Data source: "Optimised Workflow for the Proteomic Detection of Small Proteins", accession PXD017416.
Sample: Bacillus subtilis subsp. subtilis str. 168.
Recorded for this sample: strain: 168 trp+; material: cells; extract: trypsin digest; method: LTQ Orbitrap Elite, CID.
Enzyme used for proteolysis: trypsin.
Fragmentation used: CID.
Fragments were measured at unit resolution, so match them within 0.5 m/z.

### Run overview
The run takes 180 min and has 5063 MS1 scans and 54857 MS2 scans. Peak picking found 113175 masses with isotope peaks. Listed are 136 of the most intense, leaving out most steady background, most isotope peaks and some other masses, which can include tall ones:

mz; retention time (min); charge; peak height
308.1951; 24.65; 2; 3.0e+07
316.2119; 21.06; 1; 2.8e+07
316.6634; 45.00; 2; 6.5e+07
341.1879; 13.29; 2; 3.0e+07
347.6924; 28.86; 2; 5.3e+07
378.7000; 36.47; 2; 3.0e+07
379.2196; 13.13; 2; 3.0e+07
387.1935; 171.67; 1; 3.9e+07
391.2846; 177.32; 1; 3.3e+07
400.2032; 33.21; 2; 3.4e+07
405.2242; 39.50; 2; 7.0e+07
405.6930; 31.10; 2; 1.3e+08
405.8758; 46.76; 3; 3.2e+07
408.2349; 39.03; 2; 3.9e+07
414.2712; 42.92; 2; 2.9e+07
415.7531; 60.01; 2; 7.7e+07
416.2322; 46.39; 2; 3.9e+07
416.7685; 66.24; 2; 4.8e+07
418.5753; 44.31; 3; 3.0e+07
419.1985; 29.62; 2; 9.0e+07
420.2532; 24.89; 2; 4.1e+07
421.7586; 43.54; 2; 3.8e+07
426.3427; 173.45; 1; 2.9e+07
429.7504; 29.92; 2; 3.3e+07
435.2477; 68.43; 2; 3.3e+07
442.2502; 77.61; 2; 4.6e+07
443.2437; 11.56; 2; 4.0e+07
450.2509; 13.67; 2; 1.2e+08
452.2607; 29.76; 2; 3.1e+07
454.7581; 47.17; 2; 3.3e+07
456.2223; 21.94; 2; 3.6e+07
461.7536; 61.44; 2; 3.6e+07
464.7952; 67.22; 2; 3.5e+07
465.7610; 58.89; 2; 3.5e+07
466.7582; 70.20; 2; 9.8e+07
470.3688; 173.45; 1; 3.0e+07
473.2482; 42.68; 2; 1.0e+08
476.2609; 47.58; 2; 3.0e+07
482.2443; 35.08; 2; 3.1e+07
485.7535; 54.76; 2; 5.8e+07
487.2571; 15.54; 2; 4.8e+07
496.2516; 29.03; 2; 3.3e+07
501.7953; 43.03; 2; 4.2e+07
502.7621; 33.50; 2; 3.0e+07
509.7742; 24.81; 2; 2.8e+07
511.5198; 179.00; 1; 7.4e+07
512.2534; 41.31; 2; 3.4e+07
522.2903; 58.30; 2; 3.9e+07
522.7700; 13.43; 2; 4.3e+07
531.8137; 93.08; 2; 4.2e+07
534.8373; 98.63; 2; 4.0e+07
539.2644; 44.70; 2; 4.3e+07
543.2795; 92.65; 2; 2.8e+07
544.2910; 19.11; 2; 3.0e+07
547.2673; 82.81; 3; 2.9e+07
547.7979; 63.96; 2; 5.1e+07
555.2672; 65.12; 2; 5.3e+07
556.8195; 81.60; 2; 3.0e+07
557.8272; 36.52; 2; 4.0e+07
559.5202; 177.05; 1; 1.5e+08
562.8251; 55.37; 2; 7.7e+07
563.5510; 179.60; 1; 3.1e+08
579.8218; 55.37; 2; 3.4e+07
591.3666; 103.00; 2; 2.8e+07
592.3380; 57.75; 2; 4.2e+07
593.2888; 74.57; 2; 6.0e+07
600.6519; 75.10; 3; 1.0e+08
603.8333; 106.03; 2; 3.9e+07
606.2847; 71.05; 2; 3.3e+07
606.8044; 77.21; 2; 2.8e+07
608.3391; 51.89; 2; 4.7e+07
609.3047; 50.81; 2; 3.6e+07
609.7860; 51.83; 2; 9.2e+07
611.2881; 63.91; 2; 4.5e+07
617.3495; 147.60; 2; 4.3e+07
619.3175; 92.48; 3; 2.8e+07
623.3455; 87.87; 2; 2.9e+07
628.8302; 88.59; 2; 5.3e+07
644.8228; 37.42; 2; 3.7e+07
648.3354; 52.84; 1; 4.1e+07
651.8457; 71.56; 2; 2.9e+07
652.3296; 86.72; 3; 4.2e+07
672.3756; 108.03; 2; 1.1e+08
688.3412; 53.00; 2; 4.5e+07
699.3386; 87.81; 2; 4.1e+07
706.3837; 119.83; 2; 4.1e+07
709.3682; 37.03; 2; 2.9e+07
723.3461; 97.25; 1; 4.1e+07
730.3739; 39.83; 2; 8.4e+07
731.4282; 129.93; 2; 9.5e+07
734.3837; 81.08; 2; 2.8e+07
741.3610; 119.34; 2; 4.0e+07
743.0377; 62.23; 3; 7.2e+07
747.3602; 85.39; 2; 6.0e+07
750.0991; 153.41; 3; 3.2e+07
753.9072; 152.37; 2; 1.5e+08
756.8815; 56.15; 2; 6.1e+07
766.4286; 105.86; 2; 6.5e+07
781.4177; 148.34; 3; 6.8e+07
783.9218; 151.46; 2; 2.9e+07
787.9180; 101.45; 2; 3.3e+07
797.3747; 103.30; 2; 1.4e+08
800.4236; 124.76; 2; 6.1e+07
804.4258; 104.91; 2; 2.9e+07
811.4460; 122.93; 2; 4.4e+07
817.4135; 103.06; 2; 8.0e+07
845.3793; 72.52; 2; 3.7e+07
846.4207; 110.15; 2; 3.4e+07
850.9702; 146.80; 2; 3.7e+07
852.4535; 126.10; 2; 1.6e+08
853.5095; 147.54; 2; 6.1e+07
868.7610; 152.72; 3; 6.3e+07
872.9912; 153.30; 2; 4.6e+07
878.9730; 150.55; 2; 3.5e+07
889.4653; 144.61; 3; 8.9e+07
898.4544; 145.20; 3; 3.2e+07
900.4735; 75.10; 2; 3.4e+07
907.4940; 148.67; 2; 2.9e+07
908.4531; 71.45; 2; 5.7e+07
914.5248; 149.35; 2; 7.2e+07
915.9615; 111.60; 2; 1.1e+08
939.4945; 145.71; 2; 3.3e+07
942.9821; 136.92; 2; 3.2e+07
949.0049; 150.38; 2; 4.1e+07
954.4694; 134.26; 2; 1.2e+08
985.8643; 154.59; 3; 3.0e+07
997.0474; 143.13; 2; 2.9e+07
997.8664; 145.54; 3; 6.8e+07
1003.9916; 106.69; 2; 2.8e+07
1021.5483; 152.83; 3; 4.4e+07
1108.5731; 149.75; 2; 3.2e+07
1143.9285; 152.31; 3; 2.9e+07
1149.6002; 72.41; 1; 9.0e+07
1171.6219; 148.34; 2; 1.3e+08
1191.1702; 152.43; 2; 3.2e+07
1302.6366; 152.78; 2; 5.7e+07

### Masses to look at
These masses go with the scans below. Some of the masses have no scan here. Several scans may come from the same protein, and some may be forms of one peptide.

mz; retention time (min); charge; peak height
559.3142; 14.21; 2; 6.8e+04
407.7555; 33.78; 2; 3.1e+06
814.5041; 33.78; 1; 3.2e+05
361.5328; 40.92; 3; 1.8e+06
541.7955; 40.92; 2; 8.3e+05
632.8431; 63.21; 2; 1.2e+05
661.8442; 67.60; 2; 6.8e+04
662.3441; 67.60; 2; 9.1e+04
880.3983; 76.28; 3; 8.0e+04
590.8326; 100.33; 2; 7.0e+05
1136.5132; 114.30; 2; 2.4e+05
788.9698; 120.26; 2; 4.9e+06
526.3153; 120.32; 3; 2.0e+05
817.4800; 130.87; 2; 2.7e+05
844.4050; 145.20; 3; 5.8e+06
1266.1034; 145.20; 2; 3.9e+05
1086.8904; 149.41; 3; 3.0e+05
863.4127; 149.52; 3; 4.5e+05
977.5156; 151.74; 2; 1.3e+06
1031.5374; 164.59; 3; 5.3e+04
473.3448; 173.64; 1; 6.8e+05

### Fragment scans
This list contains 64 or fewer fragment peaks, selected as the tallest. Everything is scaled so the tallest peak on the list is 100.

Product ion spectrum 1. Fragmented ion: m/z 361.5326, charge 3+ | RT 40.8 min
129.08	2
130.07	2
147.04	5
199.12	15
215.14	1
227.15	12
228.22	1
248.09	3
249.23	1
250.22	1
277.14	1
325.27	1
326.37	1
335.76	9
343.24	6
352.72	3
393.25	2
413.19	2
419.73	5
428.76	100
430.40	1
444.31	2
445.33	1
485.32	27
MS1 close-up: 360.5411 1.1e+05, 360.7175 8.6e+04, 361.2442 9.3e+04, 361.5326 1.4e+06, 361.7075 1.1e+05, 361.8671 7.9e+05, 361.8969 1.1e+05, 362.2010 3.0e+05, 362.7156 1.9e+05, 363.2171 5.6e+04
Best hit: ILADLGHTDK
Estimated confidence: high
Source protein: D-ribose pyranase (B4122_4805, A0AAP1H5W0)
Peak annotations: 147.04 is y1; 335.76 is y6 2+; 393.25 is y7 2+; 428.76 is y8 2+; 485.32 is y9 2+; 227.15 is b2; 129.08 is y1-H2O; 130.07 is y1-NH3; 419.73 is y8-H2O 2+; 199.12 is a2

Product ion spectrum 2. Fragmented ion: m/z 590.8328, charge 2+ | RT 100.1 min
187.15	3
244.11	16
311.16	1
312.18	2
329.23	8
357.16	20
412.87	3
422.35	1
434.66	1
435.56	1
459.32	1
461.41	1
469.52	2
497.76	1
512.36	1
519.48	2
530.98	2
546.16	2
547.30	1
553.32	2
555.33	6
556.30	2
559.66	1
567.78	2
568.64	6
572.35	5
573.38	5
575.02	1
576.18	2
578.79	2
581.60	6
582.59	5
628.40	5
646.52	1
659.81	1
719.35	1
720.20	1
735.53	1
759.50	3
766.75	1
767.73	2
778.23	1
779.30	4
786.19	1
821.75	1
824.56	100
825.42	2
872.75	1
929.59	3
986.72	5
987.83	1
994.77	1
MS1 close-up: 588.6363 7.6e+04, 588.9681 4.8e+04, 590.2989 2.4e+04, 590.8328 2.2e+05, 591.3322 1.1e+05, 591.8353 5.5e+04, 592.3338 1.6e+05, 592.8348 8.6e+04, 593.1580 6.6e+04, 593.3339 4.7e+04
Best hit: DAGLPVPDGVLK
Estimated confidence: medium
Source protein: D-ribose pyranase (B4122_4805, A0AAP1H5W0), if the peptide is right
Peak annotations: 628.40 is y6; 824.56 is y8; 412.87 is y8 2+; 469.52 is y9 2+; 187.15 is b2; 244.11 is b3; 357.16 is b4; 553.32 is b6; 329.23 is a4; 825.42 is y8 isotope

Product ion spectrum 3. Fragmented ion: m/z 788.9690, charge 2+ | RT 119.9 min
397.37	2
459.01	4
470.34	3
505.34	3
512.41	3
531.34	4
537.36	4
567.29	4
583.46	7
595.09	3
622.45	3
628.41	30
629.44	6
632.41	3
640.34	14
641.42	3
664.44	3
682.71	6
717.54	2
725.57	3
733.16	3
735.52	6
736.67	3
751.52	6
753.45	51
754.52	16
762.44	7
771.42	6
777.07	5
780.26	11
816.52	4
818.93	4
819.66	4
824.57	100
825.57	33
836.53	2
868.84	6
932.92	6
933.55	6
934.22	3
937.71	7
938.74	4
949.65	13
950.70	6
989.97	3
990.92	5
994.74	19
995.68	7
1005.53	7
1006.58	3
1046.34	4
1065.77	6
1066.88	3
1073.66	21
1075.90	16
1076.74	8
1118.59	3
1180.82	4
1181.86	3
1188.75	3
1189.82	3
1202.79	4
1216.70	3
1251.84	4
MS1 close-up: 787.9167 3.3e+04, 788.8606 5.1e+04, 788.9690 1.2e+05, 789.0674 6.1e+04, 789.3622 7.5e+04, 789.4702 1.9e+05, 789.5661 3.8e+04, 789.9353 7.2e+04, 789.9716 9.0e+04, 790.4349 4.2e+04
Best hit: IVIADAGLPVPDGVLK
Estimated confidence: high
Source protein: D-ribose pyranase (B4122_4805, A0AAP1H5W0)
Peak annotations: 531.34 is y5; 628.41 is y6; 824.57 is y8; 937.71 is y9; 994.74 is y10; 1065.77 is y11; 1180.82 is y12; 1251.84 is y13; 397.37 is b4; 512.41 is b5; 583.46 is b6; 640.34 is b7; 753.45 is b8; 949.65 is b10; 622.45 is b7-H2O; 735.52 is b8-H2O; 780.26 is parent-H2O 2+; 629.44 is y6 isotope; 641.42 is b7 isotope; 736.67 is b8-H2O isotope; 754.52 is b8 isotope; 825.57 is y8 isotope; 938.74 is y9 isotope; 950.70 is b10 isotope; 995.68 is y10 isotope; 1066.88 is y11 isotope; 1181.86 is y12 isotope

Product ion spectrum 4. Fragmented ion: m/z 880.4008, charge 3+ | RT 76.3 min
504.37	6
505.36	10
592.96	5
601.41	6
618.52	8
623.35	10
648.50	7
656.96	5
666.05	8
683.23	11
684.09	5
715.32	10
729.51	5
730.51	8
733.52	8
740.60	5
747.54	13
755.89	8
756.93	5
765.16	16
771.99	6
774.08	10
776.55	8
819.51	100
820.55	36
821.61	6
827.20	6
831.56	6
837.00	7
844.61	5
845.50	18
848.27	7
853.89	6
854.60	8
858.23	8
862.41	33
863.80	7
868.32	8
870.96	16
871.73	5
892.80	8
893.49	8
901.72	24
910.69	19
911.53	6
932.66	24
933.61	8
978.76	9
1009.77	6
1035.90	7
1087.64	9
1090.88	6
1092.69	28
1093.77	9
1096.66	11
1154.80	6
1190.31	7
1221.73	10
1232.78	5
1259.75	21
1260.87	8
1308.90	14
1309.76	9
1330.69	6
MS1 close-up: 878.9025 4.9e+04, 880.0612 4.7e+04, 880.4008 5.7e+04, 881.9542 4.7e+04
Best hit: SSHEQNGPSYNESEC(cam)LPVYEAIK picked at isotope +1
Estimated confidence: fairly high
Source protein: Putative amidohydrolase YtcJ (ytcJ, O34355)
Peak annotations: 623.35 is y5; 819.51 is y7; 932.66 is y8; 1092.69 is y9; 1221.73 is y10; 1308.90 is y11; 776.55 is y13 2+; 858.23 is y14 2+; 978.76 is y17 2+; 1232.78 is y21 2+; 683.23 is b6; 1087.64 is b10; 601.41 is b11 2+; 1330.69 is b12; 666.05 is b12 2+; 774.08 is b14 2+; 853.89 is b15 2+; 910.69 is b16 2+; 1154.80 is b20 2+; 1190.31 is b21 2+; 765.16 is b14-H2O 2+; 901.72 is y15 2+ or b16-H2O 2+; 684.09 is b6 isotope; 820.55 is y7 isotope; 933.61 is y8 isotope; 1093.77 is y9 isotope; 1309.76 is y11 isotope

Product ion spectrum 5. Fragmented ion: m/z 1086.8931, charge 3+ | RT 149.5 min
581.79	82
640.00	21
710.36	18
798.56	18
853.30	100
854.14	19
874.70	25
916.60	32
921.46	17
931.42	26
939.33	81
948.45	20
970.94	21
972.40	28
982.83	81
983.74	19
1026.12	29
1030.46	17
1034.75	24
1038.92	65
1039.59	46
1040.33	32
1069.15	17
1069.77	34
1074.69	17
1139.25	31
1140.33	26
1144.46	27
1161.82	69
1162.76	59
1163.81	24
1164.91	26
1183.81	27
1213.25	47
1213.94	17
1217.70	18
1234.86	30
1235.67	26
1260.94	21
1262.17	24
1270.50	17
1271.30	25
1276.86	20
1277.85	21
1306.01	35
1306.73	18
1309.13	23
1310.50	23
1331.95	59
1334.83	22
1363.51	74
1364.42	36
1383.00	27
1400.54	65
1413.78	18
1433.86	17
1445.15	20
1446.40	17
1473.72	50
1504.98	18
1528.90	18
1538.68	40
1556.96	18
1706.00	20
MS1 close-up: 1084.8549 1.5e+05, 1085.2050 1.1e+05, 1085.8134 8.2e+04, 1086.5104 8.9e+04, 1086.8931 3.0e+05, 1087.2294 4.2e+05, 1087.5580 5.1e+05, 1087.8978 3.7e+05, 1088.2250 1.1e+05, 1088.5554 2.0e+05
Best hit: IAEGYDADFTVLSGDPFAIDPAQLHLLEIK
Estimated confidence: fairly high
Source protein: Putative amidohydrolase YtcJ (ytcJ, O34355)
Peak annotations: 1161.82 is y10; 1276.86 is y11; 853.30 is y15 2+; 939.33 is y17 2+; 1038.92 is y19 2+; 1139.25 is y21 2+; 1270.50 is y23 2+; 1306.01 is y24 2+; 1363.51 is y25 2+; 1445.15 is y26 2+; 1473.72 is y27 2+; 1556.96 is b29 2+; 1528.90 is y28-H2O 2+; 982.83 is y18 2+ or y27 3+; 1162.76 is y10 isotope

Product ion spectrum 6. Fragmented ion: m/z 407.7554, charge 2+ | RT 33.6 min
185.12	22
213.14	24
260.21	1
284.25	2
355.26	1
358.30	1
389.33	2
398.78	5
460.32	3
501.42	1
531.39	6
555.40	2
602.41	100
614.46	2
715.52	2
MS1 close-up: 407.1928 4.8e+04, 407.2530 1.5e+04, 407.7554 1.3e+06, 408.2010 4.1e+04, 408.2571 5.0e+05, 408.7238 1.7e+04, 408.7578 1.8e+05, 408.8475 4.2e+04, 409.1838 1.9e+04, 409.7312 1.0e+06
Best hit: VIAAAEIK
Estimated confidence: high
Source protein: D-ribose pyranase (B4122_4805, A0AAP1H5W0)
Peak annotations: 260.21 is y2; 389.33 is y3; 460.32 is y4; 531.39 is y5; 602.41 is y6; 715.52 is y7; 213.14 is b2; 284.25 is b3; 355.26 is b4; 555.40 is b6; 185.12 is a2; 398.78 is parent-H2O 2+

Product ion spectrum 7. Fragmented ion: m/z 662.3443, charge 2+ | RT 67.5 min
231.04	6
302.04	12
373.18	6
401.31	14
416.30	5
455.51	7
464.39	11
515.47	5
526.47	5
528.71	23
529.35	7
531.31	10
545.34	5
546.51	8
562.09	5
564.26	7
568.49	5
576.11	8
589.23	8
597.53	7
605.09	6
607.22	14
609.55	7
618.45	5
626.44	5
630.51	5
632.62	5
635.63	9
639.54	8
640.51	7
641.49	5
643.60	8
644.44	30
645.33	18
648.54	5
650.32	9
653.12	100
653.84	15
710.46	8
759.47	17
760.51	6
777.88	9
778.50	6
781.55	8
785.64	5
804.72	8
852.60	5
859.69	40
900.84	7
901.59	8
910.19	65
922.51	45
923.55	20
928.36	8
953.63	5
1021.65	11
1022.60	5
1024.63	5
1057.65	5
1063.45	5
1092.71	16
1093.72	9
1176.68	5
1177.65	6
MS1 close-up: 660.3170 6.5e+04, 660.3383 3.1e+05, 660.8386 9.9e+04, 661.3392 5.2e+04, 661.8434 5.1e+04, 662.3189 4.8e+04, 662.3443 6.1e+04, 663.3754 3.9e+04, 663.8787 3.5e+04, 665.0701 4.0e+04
Best hit: TEAVYVEDGVIK picked at isotope +1
Estimated confidence: high
Source protein: Putative amidohydrolase YtcJ (ytcJ, O34355)
Peak annotations: 416.30 is y4; 531.31 is y5; 759.47 is y7; 922.51 is y8; 1021.65 is y9; 1092.71 is y10; 231.04 is b2; 302.04 is b3; 401.31 is b4; 564.26 is b5; 1063.45 is b10; 1176.68 is b11; 373.18 is a4; 653.12 is parent-H2O 2+; 760.51 is y7 isotope; 923.55 is y8 isotope; 1022.60 is y9 isotope; 1093.72 is y10 isotope

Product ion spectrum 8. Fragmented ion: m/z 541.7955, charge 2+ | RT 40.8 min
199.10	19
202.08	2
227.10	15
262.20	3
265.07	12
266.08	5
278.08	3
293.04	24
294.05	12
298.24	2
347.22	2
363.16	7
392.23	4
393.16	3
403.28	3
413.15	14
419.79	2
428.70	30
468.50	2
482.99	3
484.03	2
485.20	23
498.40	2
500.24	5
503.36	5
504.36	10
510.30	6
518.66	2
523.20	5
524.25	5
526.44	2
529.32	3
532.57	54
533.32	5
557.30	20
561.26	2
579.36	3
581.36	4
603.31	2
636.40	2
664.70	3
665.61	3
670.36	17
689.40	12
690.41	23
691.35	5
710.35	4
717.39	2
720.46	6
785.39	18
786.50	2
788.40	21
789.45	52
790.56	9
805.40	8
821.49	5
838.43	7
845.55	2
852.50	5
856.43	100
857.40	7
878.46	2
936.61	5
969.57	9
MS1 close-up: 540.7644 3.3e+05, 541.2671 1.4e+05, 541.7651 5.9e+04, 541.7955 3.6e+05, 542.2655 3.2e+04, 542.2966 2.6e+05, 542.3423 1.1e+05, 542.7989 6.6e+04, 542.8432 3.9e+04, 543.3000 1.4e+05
The same neutral mass as scan 1, at another charge and at about the same time. Recurring here: scan 1's b2, y8 2+ and y9 2+.
Best hit: ILADLGHTDK
Estimated confidence: high
Source protein: D-ribose pyranase (B4122_4805, A0AAP1H5W0)
Peak annotations: 262.20 is y2; 363.16 is y3; 500.24 is y4; 557.30 is y5; 670.36 is y6; 785.39 is y7; 856.43 is y8; 428.70 is y8 2+; 969.57 is y9; 485.20 is y9 2+; 227.10 is b2; 298.24 is b3; 413.15 is b4; 526.44 is b5; 720.46 is b7; 821.49 is b8; 936.61 is b9; 838.43 is y8-H2O; 199.10 is a2; 532.57 is parent-H2O 2+; 786.50 is y7 isotope; 857.40 is y8 isotope

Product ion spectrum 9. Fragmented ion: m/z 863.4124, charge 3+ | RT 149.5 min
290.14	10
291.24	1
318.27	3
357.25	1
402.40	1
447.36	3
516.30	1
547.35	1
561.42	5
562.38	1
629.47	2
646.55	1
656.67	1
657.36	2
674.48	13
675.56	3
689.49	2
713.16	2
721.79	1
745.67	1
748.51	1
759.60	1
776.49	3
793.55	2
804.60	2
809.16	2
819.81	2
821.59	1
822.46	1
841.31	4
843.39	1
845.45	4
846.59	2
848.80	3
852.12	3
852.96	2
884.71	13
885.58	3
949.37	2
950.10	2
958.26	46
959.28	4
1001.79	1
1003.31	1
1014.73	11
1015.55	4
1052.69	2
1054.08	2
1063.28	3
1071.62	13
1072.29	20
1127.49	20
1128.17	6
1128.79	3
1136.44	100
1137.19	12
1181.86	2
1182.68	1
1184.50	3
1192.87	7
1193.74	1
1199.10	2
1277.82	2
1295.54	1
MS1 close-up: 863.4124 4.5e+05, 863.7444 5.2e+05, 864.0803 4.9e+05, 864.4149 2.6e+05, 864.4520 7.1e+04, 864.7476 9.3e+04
Best hit: (cam)-FLENLFSEQEIEYLSHEEFK
Estimated confidence: fairly high
Source protein: D-ribose pyranase (B4122_4805, A0AAP1H5W0)
Peak annotations: 1052.69 is y8; 884.71 is y14 2+; 958.26 is y15 2+; 1014.73 is y16 2+; 1071.62 is y17 2+; 1136.44 is y18 2+; 1192.87 is y19 2+; 318.27 is b2; 447.36 is b3; 561.42 is b4; 674.48 is b5; 1127.49 is y18-H2O 2+ or y18-NH3 2+; 562.38 is b4 isotope; 675.56 is b5 isotope

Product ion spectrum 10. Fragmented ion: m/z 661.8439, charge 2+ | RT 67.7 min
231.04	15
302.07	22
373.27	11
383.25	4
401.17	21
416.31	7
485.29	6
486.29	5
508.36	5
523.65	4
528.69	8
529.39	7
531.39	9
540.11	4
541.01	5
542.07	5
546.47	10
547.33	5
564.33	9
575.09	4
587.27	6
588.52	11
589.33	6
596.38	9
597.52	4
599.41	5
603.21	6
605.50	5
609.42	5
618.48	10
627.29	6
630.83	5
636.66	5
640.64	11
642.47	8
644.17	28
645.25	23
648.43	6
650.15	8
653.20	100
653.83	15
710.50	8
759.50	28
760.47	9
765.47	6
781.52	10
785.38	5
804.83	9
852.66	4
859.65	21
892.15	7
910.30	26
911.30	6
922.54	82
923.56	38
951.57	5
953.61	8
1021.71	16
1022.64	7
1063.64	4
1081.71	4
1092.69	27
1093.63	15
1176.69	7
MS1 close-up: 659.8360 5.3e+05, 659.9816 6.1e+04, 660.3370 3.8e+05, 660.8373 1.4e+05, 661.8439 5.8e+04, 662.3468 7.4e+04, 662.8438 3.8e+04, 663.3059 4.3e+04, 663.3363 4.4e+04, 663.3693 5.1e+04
Best hit: TEAVYVEDGVIK
Estimated confidence: high
Source protein: Putative amidohydrolase YtcJ (ytcJ, O34355)
Peak annotations: 416.31 is y4; 531.39 is y5; 759.50 is y7; 922.54 is y8; 1021.71 is y9; 1092.69 is y10; 231.04 is b2; 302.07 is b3; 401.17 is b4; 564.33 is b5; 1063.64 is b10; 1176.69 is b11; 642.47 is y6-H2O; 383.25 is b4-H2O; 373.27 is a4; 653.20 is parent-H2O 2+; 760.47 is y7 isotope; 923.56 is y8 isotope; 1022.64 is y9 isotope; 1093.63 is y10 isotope

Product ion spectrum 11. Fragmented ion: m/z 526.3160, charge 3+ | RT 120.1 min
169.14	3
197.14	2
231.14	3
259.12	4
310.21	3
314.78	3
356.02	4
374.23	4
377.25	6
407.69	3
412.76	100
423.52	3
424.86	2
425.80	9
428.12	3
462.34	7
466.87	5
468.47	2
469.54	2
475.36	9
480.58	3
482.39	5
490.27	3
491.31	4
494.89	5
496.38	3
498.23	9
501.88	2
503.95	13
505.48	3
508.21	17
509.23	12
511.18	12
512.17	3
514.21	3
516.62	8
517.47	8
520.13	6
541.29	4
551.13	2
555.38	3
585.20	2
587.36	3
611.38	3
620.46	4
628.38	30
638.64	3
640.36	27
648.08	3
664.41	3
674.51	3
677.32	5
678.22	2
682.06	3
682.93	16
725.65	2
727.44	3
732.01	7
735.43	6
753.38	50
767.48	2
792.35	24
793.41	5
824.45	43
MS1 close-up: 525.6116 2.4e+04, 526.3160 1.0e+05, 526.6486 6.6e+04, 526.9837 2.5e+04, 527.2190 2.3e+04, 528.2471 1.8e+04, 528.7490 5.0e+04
The same neutral mass as scan 3, in a different charge state and at about the same time. The peaks in common include that scan's b7, b8, y6 and y8.
Best hit: IVIADAGLPVPDGVLK
Estimated confidence: high
Source protein: D-ribose pyranase (B4122_4805, A0AAP1H5W0)
Peak annotations: 628.38 is y6; 727.44 is y7; 824.45 is y8; 412.76 is y8 2+; 498.23 is y10 2+; 682.93 is y14 2+; 640.36 is b7; 753.38 is b8; 425.80 is b9 2+; 475.36 is b10 2+

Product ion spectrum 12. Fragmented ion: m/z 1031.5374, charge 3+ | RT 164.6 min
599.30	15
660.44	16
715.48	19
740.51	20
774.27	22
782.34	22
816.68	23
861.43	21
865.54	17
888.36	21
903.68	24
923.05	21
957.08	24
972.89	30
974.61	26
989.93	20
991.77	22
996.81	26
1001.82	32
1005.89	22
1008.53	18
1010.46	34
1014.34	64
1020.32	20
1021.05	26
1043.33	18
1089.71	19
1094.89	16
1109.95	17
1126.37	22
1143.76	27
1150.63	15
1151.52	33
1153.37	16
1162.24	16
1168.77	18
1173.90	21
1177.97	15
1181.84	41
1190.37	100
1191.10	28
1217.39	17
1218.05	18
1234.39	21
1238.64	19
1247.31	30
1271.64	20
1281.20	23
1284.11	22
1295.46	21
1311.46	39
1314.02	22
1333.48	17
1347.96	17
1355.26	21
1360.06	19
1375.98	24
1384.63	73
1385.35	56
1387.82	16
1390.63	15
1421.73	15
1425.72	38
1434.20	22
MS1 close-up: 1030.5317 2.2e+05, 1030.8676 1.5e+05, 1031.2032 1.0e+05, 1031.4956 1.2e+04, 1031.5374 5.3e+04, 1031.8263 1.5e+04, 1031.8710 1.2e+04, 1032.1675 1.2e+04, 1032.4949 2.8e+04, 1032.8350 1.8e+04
Best hit: unknown

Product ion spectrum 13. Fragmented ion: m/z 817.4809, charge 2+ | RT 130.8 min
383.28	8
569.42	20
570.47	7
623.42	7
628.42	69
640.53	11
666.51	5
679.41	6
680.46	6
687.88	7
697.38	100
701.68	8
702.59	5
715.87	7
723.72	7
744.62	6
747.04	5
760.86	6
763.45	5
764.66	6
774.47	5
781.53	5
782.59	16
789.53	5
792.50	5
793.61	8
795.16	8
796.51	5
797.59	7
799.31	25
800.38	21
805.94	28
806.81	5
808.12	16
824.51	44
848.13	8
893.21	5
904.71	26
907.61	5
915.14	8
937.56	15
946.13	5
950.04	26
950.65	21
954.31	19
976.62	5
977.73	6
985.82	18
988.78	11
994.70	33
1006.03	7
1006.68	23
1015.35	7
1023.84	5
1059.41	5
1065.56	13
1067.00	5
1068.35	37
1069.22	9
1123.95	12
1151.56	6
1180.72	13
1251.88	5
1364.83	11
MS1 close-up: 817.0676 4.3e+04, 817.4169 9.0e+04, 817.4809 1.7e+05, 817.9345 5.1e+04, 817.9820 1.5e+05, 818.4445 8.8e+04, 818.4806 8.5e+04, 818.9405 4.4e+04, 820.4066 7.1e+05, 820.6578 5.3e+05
Relative to scan 11, the neutral mass is about 57.02 Da heavier. Shared peaks include scan 11's y6 and y8. Shifted by that mass: that scan's b7 to 697.38.
Best hit: (cam)-IVIADAGLPVPDGVLK
Estimated confidence: low
Source protein: D-ribose pyranase (B4122_4805, A0AAP1H5W0), if the peptide is right
Peak annotations: 628.42 is y6; 824.51 is y8; 937.56 is y9; 994.70 is y10; 1065.56 is y11; 1180.72 is y12; 1251.88 is y13; 1364.83 is y14; 383.28 is b3; 569.42 is b5; 640.53 is b6; 697.38 is b7; 907.61 is b9; 1006.68 is b10; 976.62 is y10-H2O; 623.42 is b6-NH3; 679.41 is b7-H2O; 792.50 is b8-H2O; 988.78 is b10-H2O; 570.47 is b5 isotope

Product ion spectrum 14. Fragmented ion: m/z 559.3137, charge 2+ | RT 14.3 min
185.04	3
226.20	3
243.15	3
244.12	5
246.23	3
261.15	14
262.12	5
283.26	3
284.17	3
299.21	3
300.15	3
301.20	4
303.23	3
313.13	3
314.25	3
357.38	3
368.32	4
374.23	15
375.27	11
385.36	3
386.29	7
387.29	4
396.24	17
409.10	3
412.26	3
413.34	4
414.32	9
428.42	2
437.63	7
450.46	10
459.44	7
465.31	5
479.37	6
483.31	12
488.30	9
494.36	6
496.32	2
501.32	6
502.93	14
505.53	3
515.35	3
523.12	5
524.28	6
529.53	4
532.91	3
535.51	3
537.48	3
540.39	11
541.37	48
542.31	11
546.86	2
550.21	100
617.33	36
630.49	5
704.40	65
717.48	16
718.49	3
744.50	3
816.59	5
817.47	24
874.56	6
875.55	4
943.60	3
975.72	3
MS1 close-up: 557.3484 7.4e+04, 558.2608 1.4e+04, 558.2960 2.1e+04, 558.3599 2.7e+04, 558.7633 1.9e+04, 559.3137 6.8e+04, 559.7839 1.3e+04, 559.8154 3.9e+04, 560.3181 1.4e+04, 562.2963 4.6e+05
Best hit: ISTVSTERPK
Estimated confidence: fairly high
Source protein: N-acetylglucosamine-6-phosphate deacetylase (nagA, O34450)
Peak annotations: 244.12 is y2; 529.53 is y4; 630.49 is y5; 717.48 is y6; 816.59 is y7; 502.93 is y9 2+; 488.30 is b5; 874.56 is b8; 226.20 is y2-H2O; 450.46 is y8-H2O 2+; 284.17 is b3-H2O; 550.21 is parent-H2O 2+; 875.55 is b8 isotope

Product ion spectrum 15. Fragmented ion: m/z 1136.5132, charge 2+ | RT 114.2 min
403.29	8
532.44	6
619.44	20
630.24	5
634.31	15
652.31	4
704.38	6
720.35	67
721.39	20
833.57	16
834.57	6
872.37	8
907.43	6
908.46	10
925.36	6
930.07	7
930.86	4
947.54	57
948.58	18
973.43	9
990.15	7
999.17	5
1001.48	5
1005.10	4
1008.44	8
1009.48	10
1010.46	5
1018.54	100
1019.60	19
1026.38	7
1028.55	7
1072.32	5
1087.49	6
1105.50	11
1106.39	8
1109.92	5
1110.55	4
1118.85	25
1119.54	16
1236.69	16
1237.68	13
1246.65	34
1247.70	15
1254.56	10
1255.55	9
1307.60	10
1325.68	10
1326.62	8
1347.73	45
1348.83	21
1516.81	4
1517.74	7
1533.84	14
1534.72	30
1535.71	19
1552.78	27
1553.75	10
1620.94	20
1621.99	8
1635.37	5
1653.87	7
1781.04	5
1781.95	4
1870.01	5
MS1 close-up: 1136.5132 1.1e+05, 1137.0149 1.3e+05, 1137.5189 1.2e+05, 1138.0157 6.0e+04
Best hit: EFTNC(cam)SWTDIANITSENAAK
Estimated confidence: high
Source protein: N-acetylglucosamine-6-phosphate deacetylase (nagA, O34450)
Peak annotations: 403.29 is y4; 532.44 is y5; 619.44 is y6; 720.35 is y7; 833.57 is y8; 947.54 is y9; 1018.54 is y10; 1246.65 is y12; 1347.73 is y13; 1533.84 is y14; 1620.94 is y15; 1781.04 is y16; 1072.32 is y19 2+; 652.31 is b5; 925.36 is b7; 1026.38 is b8; 1254.56 is b10; 1325.68 is b11; 1552.78 is b13; 1653.87 is b14; 1870.01 is b16; 1001.48 is y10-NH3; 1516.81 is y14-NH3; 634.31 is b5-H2O; 907.43 is b7-H2O; 908.46 is b7-NH3; 1008.44 is b8-H2O; 1009.48 is b8-NH3; 1236.69 is b10-H2O; 1307.60 is b11-H2O; 1534.72 is b13-H2O; 834.57 is y8 isotope; 948.58 is y9 isotope; 1010.46 is b8-NH3 isotope; 1019.60 is y10 isotope; 1237.68 is b10-H2O isotope; 1247.70 is y12 isotope; 1255.55 is b10 isotope; 1326.62 is b11 isotope; 1348.83 is y13 isotope; 1553.75 is b13 isotope; 1621.99 is y15 isotope; 1781.95 is y16 isotope

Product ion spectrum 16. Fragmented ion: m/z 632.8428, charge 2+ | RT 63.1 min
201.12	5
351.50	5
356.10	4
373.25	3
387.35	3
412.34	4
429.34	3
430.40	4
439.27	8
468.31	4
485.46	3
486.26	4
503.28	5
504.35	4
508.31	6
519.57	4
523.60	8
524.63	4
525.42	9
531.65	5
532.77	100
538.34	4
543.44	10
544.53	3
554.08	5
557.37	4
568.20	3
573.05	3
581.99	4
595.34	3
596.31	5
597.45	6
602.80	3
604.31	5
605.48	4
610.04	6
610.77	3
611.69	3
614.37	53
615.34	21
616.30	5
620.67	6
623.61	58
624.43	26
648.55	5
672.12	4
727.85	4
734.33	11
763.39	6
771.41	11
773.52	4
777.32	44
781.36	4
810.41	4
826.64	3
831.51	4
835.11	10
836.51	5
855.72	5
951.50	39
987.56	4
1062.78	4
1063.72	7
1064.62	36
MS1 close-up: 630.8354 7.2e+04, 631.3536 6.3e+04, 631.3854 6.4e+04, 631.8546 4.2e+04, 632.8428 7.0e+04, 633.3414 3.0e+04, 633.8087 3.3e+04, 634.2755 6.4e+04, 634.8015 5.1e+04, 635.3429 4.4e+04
Best hit: TVIN(deam)GQIVYEK
Estimated confidence: high
Source protein: Putative amidohydrolase YtcJ (ytcJ, O34355)
Peak annotations: 439.27 is y3; 538.34 is y4; 836.51 is y7; 951.50 is y8; 1064.62 is y9; 532.77 is y9 2+; 201.12 is b2; 429.34 is b4; 486.26 is b5; 614.37 is b6; 826.64 is b8; 412.34 is b4-NH3; 468.31 is b5-H2O; 596.31 is b6-H2O; 597.45 is b6-NH3; 623.61 is parent-H2O 2+; 615.34 is b6 isotope

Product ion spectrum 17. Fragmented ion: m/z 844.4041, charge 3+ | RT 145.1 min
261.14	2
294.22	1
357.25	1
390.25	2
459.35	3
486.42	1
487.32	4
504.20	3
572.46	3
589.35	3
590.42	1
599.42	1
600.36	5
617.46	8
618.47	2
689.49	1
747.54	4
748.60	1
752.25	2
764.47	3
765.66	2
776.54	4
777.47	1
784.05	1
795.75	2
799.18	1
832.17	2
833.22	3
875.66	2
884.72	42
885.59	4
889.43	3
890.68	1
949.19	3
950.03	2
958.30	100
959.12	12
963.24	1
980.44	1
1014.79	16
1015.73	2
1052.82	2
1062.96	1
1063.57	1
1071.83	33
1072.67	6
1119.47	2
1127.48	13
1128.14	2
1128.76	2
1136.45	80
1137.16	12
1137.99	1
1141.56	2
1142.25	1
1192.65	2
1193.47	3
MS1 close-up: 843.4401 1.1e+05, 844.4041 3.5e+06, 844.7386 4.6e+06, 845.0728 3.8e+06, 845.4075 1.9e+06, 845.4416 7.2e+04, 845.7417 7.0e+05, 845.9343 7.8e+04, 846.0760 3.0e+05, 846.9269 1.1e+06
Compared with scan 9, the neutral mass is about 57.02 Da lighter. Recurring here: scan 9's y14 2+, y15 2+, y16 2+, y17 2+ and y18 2+. Moved by the same mass: scan 9's b2 to 261.14, b3 to 390.25, b4 to 504.20, b5 to 617.46.
Best hit: FLENLFSEQEIEYLSHEEFK
Estimated confidence: high
Source protein: D-ribose pyranase (B4122_4805, A0AAP1H5W0)
Peak annotations: 889.43 is y7; 884.72 is y14 2+; 958.30 is y15 2+; 1014.79 is y16 2+; 1071.83 is y17 2+; 1136.45 is y18 2+; 261.14 is b2; 390.25 is b3; 504.20 is b4; 617.46 is b5; 764.47 is b6; 949.19 is y15-H2O 2+; 487.32 is b4-NH3; 600.36 is b5-NH3; 747.54 is b6-NH3; 589.35 is a5; 1127.48 is y18-H2O 2+ or y18-NH3 2+; 618.47 is b5 isotope; 748.60 is b6-NH3 isotope; 765.66 is b6 isotope

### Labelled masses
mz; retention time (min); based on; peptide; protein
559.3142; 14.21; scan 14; ISTVSTERPK; nagA
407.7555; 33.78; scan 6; VIAAAEIK; D-ribose pyranase (A0AAP1H5W0)
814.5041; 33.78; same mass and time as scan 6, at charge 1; VIAAAEIK; D-ribose pyranase (A0AAP1H5W0)
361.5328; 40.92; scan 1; ILADLGHTDK; D-ribose pyranase (A0AAP1H5W0)
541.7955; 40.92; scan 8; ILADLGHTDK; D-ribose pyranase (A0AAP1H5W0)
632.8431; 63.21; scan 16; TVIN(deam)GQIVYEK; ytcJ
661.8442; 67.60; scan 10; TEAVYVEDGVIK; ytcJ
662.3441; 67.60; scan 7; TEAVYVEDGVIK picked at isotope +1; ytcJ
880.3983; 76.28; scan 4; SSHEQNGPSYNESEC(cam)LPVYEAIK picked at isotope +1; ytcJ
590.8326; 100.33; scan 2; DAGLPVPDGVLK (uncertain); D-ribose pyranase (A0AAP1H5W0), if the peptide is right
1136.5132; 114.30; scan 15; EFTNC(cam)SWTDIANITSENAAK; nagA
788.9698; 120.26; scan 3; IVIADAGLPVPDGVLK; D-ribose pyranase (A0AAP1H5W0)
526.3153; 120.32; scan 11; IVIADAGLPVPDGVLK; D-ribose pyranase (A0AAP1H5W0)
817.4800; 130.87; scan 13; (cam)-IVIADAGLPVPDGVLK (uncertain); D-ribose pyranase (A0AAP1H5W0), if the peptide is right
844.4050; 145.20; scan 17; FLENLFSEQEIEYLSHEEFK; D-ribose pyranase (A0AAP1H5W0)
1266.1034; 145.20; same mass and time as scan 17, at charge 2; FLENLFSEQEIEYLSHEEFK; D-ribose pyranase (A0AAP1H5W0)
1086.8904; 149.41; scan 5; IAEGYDADFTVLSGDPFAIDPAQLHLLEIK; ytcJ
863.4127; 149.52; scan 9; (cam)-FLENLFSEQEIEYLSHEEFK; D-ribose pyranase (A0AAP1H5W0)
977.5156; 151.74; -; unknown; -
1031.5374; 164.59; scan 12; unknown; -
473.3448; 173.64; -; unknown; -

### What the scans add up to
- Scans 1, 3, 6, 8, 9, 11 and 17: 4 peptides of D-ribose pyranase (B4122_4805, A0AAP1H5W0). These scans cover residues 14-39, 67-74 and 83-102 of its 348 residues. Scans 2 and 13 may belong here too.
- Scans 4, 5, 7, 10 and 16: 4 peptides of Putative amidohydrolase YtcJ (ytcJ, O34355). These scans cover residues 20-31, 446-468, 487-516 and 518-528 of its 529 residues.
- Scans 14 and 15: 2 peptides of N-acetylglucosamine-6-phosphate deacetylase (nagA, O34450). These scans cover residues 31-40 and 330-349 of its 396 residues.